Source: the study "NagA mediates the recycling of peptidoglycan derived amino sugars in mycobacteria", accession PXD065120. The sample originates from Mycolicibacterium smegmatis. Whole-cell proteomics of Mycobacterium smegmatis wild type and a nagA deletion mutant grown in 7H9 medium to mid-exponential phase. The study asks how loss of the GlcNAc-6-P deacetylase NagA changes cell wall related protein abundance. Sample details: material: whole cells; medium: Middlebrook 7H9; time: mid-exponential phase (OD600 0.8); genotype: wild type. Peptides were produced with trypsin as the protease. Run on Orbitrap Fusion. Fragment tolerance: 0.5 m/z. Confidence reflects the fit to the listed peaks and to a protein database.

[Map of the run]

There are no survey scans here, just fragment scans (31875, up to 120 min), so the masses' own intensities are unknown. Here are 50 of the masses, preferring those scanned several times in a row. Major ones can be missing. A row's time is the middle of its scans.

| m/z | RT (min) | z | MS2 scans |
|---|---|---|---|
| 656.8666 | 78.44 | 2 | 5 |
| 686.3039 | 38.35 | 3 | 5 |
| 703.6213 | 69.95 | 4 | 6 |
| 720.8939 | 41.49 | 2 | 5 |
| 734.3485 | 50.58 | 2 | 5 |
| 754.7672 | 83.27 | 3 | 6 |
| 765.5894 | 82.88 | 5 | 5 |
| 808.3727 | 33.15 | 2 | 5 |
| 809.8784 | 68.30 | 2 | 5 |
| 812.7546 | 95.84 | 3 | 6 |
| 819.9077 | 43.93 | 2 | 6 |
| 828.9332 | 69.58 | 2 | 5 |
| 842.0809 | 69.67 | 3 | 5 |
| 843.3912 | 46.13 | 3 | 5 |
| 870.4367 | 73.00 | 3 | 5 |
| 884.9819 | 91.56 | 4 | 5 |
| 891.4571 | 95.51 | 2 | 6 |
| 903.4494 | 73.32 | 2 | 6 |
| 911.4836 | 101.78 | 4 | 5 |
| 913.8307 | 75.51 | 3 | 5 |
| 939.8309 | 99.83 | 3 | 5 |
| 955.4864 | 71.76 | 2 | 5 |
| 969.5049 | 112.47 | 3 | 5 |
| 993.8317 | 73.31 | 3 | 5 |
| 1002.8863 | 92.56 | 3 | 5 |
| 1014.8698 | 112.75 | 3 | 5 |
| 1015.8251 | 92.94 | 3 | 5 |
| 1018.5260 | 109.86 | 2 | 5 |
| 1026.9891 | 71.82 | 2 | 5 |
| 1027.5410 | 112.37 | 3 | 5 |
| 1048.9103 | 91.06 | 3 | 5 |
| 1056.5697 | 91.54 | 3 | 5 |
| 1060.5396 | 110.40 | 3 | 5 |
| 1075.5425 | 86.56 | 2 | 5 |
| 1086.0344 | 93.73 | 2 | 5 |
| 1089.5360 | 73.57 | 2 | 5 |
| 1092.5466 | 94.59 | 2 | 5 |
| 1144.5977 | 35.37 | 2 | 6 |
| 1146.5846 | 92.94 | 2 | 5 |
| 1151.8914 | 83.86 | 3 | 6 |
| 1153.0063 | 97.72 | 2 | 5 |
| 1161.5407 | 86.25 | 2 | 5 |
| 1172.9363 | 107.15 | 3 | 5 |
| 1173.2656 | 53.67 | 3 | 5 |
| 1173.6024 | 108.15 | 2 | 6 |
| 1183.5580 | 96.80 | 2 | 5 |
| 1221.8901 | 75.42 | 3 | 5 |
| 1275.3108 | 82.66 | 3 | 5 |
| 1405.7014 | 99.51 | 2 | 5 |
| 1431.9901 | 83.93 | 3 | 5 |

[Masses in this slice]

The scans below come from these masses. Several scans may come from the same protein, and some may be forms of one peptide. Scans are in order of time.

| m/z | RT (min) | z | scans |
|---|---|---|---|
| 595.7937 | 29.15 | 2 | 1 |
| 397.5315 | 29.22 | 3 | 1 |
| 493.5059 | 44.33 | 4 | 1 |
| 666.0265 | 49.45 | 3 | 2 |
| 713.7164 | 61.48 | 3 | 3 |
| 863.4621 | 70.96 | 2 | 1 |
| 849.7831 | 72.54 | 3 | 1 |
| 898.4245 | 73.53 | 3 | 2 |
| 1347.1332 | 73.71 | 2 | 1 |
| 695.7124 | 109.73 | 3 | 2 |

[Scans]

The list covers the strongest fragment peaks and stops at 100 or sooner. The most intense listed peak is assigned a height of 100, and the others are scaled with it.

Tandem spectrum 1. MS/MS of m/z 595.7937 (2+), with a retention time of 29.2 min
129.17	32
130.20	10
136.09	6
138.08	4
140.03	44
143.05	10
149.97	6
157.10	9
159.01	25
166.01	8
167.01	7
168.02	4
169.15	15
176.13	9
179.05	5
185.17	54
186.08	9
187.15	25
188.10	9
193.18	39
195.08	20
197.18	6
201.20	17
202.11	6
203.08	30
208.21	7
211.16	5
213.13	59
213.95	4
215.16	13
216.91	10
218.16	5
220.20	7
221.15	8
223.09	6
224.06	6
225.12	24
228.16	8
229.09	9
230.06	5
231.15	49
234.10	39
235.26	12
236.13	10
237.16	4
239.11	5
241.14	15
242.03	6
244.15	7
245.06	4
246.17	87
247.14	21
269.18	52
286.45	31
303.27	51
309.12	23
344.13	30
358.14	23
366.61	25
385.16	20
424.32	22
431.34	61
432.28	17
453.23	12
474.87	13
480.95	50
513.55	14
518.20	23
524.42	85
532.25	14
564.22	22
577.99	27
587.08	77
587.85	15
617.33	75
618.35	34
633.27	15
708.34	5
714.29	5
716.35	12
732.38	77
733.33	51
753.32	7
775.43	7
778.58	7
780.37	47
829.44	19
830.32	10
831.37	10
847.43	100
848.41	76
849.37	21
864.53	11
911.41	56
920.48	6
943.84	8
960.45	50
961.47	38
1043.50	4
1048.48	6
Possible identities:
- ETLDDWKQR	0.99
Source protein: Glycine cleavage T protein (Aminomethyl transferase) (MSMEI_5642, I7G8V2)
Assignments: y1-H2O+ (157.10); imm W (159.01); a2+ (203.08); b2-H2O+ (213.13); b2+ (231.15); y2+ (303.27); b3+ (344.13); y6++ (424.32); y3+ (431.34); y3+ iso1 (432.28); y7++ (480.95); precursor-H2O++ (587.08); y4+ (617.33); y4+ iso1 (618.35); y5+ (732.38); y6-H2O+ (829.44); y6-H2O+ iso1 (830.32); y6+ (847.43); y7+ (960.45); y7+ iso1 (961.47); y8-H2O+ (1043.50)

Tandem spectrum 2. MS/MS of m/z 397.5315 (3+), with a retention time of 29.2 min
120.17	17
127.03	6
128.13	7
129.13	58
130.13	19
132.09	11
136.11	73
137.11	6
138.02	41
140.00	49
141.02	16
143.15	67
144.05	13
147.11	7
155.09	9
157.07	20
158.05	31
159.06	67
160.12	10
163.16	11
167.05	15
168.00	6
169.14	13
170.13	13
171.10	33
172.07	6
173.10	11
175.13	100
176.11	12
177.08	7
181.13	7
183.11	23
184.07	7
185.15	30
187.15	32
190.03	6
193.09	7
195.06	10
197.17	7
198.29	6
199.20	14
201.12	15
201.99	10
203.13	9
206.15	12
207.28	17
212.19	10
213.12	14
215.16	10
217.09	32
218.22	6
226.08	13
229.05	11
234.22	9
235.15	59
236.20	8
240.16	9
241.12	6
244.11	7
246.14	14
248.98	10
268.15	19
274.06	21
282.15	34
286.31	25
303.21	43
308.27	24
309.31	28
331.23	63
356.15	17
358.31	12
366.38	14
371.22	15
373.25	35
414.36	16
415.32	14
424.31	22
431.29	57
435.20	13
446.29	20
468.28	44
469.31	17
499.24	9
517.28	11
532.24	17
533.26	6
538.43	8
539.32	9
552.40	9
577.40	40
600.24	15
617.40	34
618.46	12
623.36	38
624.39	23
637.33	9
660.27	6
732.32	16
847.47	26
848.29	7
Same neutral mass as scan 1, at another charge and at about the same time. The peaks in common include that scan's y2+, y3+, y4+, y5+, y6+ and y6++.
Possible identities:
- ETLDDWKQR	0.99
Source protein: Glycine cleavage T protein (Aminomethyl transferase) (MSMEI_5642, I7G8V2)
Assignments: imm W (159.06); y1+ (175.13); b2-H2O+ (213.12); y2+ (303.21); y4++ (309.31); y6++ (424.31); y3+ (431.29); y4+ (617.40); y4+ iso1 (618.46); y5+ (732.32); y6+ (847.47); y6+ iso1 (848.29)

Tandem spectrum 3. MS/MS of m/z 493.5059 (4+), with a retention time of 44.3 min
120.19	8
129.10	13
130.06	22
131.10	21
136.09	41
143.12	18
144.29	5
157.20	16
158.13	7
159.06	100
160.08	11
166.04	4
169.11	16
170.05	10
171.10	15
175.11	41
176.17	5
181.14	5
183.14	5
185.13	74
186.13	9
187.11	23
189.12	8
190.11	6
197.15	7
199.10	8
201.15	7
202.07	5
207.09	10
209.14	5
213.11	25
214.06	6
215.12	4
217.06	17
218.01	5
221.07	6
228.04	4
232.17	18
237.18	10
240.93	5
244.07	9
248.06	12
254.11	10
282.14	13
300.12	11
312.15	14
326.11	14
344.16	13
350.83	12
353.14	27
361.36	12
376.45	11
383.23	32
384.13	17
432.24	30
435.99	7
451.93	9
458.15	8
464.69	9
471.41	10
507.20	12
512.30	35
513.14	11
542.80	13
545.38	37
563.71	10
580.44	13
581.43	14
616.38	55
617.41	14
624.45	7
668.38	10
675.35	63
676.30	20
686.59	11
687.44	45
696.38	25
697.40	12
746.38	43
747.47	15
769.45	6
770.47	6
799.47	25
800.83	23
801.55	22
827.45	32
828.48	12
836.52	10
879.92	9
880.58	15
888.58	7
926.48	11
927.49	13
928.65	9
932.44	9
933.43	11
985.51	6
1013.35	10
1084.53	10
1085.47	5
Possible identities:
- LVSAGVRPAGMWAYEAHR	0.99
Source protein: Glycine cleavage T protein (Aminomethyl transferase) (MSMEI_5642, I7G8V2)
Assignments: imm Y (136.09); imm W (159.06); y1+ (175.11); a2+ (185.13); b2+ (213.11); b3+ (300.12); y2+ (312.15); y3+ (383.23); y4+ (512.30); y4+ iso1 (513.14); y5+ (675.35); y5+ iso1 (676.30); y6+ (746.38); y6+ iso1 (747.47); y14++ (800.83); y15-H2O++ (827.45); y15++ (836.52); y16++ (879.92); y7+ (932.44)

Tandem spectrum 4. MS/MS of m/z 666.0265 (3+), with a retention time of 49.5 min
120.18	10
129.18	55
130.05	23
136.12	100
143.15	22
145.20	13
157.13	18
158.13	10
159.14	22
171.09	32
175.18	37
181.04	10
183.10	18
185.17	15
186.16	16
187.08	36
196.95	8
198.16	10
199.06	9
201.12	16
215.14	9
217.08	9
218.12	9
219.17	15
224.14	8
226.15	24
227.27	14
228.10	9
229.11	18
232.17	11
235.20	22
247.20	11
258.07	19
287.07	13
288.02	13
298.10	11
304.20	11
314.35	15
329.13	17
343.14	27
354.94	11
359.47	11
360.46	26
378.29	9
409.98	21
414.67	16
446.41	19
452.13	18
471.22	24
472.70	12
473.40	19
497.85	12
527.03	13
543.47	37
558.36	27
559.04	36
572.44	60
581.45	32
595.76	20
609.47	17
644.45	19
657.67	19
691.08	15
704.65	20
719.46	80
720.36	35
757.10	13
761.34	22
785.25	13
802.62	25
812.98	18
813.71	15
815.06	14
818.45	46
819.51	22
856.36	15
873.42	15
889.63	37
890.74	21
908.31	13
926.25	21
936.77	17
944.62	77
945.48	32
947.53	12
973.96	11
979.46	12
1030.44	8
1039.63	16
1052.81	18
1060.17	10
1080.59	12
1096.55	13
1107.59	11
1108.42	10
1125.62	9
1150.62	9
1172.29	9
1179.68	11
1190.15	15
Possible identities:
- KPQVYADAAYAVFTKPAR	0.99
Source protein: Short chain dehydrogenase (MSMEG_1894, A0QTM2)
Assignments: imm F (120.18); imm Y (136.12); y1-H2O+ (157.13); y1+ (175.18); a2+ (198.16); b2+ (226.15); y3+ (343.14); y4+ (471.22); b9++ (472.70); y9++ (527.03); y5+ (572.44); y13++ (691.08); y6+ (719.46); y6+ iso1 (720.36); y7+ (818.45); y7+ iso1 (819.51); b8+ (873.42); y8+ (889.63); y8+ iso1 (890.74); b9+ (944.62); b9+ iso1 (945.48); b10+ (1107.59); b10+ iso1 (1108.42)

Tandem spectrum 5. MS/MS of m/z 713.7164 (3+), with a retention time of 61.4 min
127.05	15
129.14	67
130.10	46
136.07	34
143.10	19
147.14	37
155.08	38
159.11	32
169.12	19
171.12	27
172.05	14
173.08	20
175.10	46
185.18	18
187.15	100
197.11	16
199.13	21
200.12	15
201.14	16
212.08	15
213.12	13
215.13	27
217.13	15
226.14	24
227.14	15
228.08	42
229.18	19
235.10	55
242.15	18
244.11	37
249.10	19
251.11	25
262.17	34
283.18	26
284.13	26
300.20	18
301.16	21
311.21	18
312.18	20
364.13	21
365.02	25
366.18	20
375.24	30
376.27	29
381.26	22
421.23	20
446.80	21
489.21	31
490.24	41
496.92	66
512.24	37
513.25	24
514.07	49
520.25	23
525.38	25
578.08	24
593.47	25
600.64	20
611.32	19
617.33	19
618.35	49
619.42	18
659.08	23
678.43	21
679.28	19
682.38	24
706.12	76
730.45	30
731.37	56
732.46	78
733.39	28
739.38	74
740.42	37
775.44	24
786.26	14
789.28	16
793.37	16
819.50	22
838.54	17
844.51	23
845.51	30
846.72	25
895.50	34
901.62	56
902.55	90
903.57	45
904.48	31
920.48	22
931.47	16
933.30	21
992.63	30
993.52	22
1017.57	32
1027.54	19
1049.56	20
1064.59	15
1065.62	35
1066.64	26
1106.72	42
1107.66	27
Possible identities:
- TIPHEVGWIGGPGVGAVHLDK	0.99
Source protein: Glycine cleavage T protein (Aminomethyl transferase) (MSMEI_5642, I7G8V2)
Assignments: y1-H2O+ (129.14); y1+ (147.14); imm W (159.11); a2+ (187.15); b2-H2O+ (197.11); b2+ (215.13); y2+ (262.17); a3+ (284.13); b3+ (312.18); y3+ (375.24); y10++ (496.92); y4+ (512.24); y11++ (525.38); y5+ (611.32); y6+ (682.38); y7+ (739.38); y7+ iso1 (740.42); y8+ (838.54); y9+ (895.50); b8+ (920.48); y10+ (992.63); y10+ iso1 (993.52); y11+ (1049.56); y12+ (1106.72); y12+ iso1 (1107.66)

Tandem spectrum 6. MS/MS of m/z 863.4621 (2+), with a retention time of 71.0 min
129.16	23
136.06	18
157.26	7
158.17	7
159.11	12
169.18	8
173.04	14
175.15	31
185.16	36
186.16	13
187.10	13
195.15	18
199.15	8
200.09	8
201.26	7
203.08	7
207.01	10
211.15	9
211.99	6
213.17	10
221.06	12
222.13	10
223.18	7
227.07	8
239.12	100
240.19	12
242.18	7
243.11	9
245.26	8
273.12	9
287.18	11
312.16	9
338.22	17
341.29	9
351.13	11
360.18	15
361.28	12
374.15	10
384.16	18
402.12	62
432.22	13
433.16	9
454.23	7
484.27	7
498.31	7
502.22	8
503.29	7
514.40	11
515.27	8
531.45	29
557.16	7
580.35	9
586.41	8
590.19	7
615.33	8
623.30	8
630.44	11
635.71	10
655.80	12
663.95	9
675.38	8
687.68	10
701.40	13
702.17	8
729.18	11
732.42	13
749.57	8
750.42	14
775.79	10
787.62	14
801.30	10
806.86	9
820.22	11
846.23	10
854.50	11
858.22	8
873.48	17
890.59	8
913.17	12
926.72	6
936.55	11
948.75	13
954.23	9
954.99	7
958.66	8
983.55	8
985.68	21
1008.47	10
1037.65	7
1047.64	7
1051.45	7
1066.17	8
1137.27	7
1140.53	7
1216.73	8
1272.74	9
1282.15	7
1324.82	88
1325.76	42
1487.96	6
Possible identities:
- THYPLELEAEVGVIR	0.99
Source protein: Magnesium chelatase (MSMEG_5512, A0R3L1)
Assignments: imm Y (136.06); y1-H2O+ (157.26); y1+ (175.15); a2+ (211.15); b2-H2O+ (221.06); b2+ (239.12); a3+ (374.15); b3-H2O+ (384.16); b3+ (402.12); y9-H2O++ (484.27); b8+ (983.55); y9+ (985.68); y12+ (1324.82); y12+ iso1 (1325.76); y13+ (1487.96)

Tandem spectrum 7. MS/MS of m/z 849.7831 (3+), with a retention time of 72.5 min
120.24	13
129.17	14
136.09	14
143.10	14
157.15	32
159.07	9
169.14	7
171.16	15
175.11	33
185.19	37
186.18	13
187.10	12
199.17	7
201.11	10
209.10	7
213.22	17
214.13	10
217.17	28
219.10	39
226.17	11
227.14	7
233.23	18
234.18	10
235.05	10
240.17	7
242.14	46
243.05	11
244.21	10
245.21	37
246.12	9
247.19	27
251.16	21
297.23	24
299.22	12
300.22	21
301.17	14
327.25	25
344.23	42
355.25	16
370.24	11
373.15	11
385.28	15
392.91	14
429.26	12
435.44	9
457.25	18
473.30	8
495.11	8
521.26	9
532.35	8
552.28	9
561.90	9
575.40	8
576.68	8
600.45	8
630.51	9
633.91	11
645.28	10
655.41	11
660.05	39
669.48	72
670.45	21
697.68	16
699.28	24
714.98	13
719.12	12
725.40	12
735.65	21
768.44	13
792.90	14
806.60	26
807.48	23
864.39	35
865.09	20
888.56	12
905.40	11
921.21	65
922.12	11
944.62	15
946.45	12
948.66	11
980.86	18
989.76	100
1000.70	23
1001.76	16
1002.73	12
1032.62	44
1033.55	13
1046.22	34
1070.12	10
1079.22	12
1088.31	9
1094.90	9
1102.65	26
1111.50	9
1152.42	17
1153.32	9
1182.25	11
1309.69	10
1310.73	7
Possible identities:
- MLVLLHLDGSSDRPATGDPVLAGGR	0.99
Source protein: Glycine cleavage T protein (Aminomethyl transferase) (MSMEI_5642, I7G8V2)
Assignments: y1-H2O+ (157.15); y1+ (175.11); a2+ (217.17); b2+ (245.21); b3+ (344.23); y8++ (392.91); b4+ (457.25); y5+ (473.30); y18+++ (576.68); y13++ (633.91); y7+ (669.48); y7+ iso1 (670.45); y18++ (864.39); y19++ (921.21); y20++ (989.76); y21++ (1046.22); b21++ (1094.90); y22++ (1102.65); y23++ (1152.42)

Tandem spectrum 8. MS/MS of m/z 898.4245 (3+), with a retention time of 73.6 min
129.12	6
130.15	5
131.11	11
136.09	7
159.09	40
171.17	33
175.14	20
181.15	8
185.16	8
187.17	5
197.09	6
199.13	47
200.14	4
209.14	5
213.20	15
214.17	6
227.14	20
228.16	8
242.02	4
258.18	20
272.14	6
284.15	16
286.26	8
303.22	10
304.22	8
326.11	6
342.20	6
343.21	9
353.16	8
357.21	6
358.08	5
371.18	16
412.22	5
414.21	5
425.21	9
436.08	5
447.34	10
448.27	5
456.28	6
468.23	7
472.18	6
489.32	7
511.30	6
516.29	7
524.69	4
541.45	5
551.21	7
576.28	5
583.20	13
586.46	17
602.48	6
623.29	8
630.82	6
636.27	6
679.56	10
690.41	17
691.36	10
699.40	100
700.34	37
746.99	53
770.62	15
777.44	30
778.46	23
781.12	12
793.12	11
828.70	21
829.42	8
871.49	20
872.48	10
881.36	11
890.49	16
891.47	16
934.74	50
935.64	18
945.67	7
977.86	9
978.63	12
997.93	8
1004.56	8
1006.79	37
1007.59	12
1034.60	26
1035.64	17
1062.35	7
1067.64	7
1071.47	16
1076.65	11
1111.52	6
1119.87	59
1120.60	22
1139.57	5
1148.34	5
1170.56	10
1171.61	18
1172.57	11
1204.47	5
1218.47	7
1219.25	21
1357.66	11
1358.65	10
Possible identities:
- SAVPTPEGSPDAGAVWHYGDPLGEQR	0.99
Source protein: Glycine cleavage T protein (Aminomethyl transferase) (MSMEI_5642, I7G8V2)
Assignments: a2+ (131.11); imm Y (136.09); y1+ (175.14); b3+ (258.18); y2-NH3+ (286.26); y2+ (303.22); y3-H2O+ (414.21); b5+ (456.28); y4+ (489.32); y10++ (586.46); y5+ (602.48); y11++ (679.56); y6+ (699.40); y6+ iso1 (700.34); y21+++ (746.99); y14++ (793.12); y15++ (828.70); y8+ (871.49); y8+ iso1 (872.48); y17++ (934.74); y18++ (977.86); y19++ (1006.79); y9+ (1034.60); y9+ iso1 (1035.64); y20++ (1071.47); y21++ (1119.87); y10+ (1171.61); y10+ iso1 (1172.57); y11+ (1357.66); y11+ iso1 (1358.65)

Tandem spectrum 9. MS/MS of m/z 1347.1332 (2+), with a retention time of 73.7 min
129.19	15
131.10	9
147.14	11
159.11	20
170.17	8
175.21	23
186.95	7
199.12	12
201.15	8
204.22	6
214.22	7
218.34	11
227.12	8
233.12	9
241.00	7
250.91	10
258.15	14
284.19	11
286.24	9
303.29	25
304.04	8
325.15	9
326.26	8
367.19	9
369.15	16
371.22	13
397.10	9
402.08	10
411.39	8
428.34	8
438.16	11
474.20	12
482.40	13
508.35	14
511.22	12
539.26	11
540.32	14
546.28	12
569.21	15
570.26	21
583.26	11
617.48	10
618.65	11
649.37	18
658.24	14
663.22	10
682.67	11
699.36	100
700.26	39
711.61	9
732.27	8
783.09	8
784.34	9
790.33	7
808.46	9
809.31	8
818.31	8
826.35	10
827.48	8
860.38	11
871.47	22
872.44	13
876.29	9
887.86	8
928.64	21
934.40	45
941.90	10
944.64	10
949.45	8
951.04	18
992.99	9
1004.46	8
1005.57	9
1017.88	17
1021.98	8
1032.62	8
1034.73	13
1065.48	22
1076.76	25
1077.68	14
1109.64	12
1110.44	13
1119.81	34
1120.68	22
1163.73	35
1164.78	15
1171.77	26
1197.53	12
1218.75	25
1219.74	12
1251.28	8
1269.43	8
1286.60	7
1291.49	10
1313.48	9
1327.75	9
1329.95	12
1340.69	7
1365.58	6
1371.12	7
The same neutral mass as scan 8, in a different charge state and at about the same time. Recurring here: that scan's b3+, y1+, y2+, y6+, y8+, y17++ and y21++.
Possible identities:
- SAVPTPEGSPDAGAVWHYGDPLGEQR	0.90
Source protein: Glycine cleavage T protein (Aminomethyl transferase) (MSMEI_5642, I7G8V2)
Assignments: a2+ (131.10); y1+ (175.21); b3+ (258.15); y2-NH3+ (286.24); y2+ (303.29); a5+ (428.34); y6+ (699.36); y6+ iso1 (700.26); b9-H2O+ (808.46); b9+ (826.35); y8+ (871.47); y8+ iso1 (872.44); y17++ (934.40); b12+ (1109.64); y21++ (1119.81); y23++ (1218.75); y11-NH3+ (1340.69)

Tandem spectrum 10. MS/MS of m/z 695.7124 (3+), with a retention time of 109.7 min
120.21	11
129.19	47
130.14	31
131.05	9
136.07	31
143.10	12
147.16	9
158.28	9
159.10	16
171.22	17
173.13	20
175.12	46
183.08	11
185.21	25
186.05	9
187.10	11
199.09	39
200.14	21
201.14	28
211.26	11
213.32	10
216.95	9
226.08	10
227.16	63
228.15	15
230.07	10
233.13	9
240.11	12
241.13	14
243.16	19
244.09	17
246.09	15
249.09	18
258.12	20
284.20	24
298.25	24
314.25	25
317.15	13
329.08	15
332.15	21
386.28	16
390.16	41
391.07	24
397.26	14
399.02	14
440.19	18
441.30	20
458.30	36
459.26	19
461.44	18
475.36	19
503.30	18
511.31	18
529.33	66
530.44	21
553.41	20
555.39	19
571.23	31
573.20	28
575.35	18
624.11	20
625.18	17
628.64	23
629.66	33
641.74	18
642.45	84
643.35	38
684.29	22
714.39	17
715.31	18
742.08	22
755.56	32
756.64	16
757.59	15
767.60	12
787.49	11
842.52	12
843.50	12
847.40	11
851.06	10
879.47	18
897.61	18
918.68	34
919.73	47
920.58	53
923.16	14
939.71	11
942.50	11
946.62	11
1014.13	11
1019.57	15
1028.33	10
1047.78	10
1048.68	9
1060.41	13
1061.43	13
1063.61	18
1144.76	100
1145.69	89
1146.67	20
Possible identities:
- QEAELAAEVPEYLLAVLAR	0.99
Source protein: Magnesium chelatase (MSMEG_5512, A0R3L1)
Assignments: imm Y (136.07); y1+ (175.12); b2-H2O+ (240.11); b2-NH3+ (241.13); y2+ (246.09); b2+ (258.12); b3+ (329.08); b4-H2O+ (440.19); y4+ (458.30); y5+ (529.33); y5+ iso1 (530.44); b5+ (571.23); y6+ (642.45); y6+ iso1 (643.35); y7+ (755.56); y7+ iso1 (756.64); y8+ (918.68); b17++ (920.58); y10+ (1144.76); y10+ iso1 (1145.69)

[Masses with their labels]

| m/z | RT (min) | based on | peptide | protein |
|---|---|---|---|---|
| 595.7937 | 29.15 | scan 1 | ETLDDWKQR | Glycine cleavage T protein (Aminomethyl transferase) (I7G8V2) |
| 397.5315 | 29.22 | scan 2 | ETLDDWKQR | Glycine cleavage T protein (Aminomethyl transferase) (I7G8V2) |
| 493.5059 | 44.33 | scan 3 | LVSAGVRPAGMWAYEAHR | Glycine cleavage T protein (Aminomethyl transferase) (I7G8V2) |
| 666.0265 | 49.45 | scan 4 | KPQVYADAAYAVFTKPAR | Short chain dehydrogenase (A0QTM2) |
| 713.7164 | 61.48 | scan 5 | TIPHEVGWIGGPGVGAVHLDK | Glycine cleavage T protein (Aminomethyl transferase) (I7G8V2) |
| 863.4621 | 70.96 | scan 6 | THYPLELEAEVGVIR | Magnesium chelatase (A0R3L1) |
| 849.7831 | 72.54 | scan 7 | MLVLLHLDGSSDRPATGDPVLAGGR | Glycine cleavage T protein (Aminomethyl transferase) (I7G8V2) |
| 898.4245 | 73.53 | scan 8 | SAVPTPEGSPDAGAVWHYGDPLGEQR | Glycine cleavage T protein (Aminomethyl transferase) (I7G8V2) |
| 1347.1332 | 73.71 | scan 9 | SAVPTPEGSPDAGAVWHYGDPLGEQR | Glycine cleavage T protein (Aminomethyl transferase) (I7G8V2) |
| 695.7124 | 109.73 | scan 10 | QEAELAAEVPEYLLAVLAR | Magnesium chelatase (A0R3L1) |

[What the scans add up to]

- Scans 1, 2, 3, 5, 7, 8 and 9: 5 peptides of Glycine cleavage T protein (Aminomethyl transferase) (MSMEI_5642, I7G8V2). These scans cover residues 2-27, 184-210, 226-246 and 267-291 of its 359 residues.
- Scans 6 and 10: 2 peptides of Magnesium chelatase (MSMEG_5512, A0R3L1). These scans cover residues 252-285 of its 461 residues.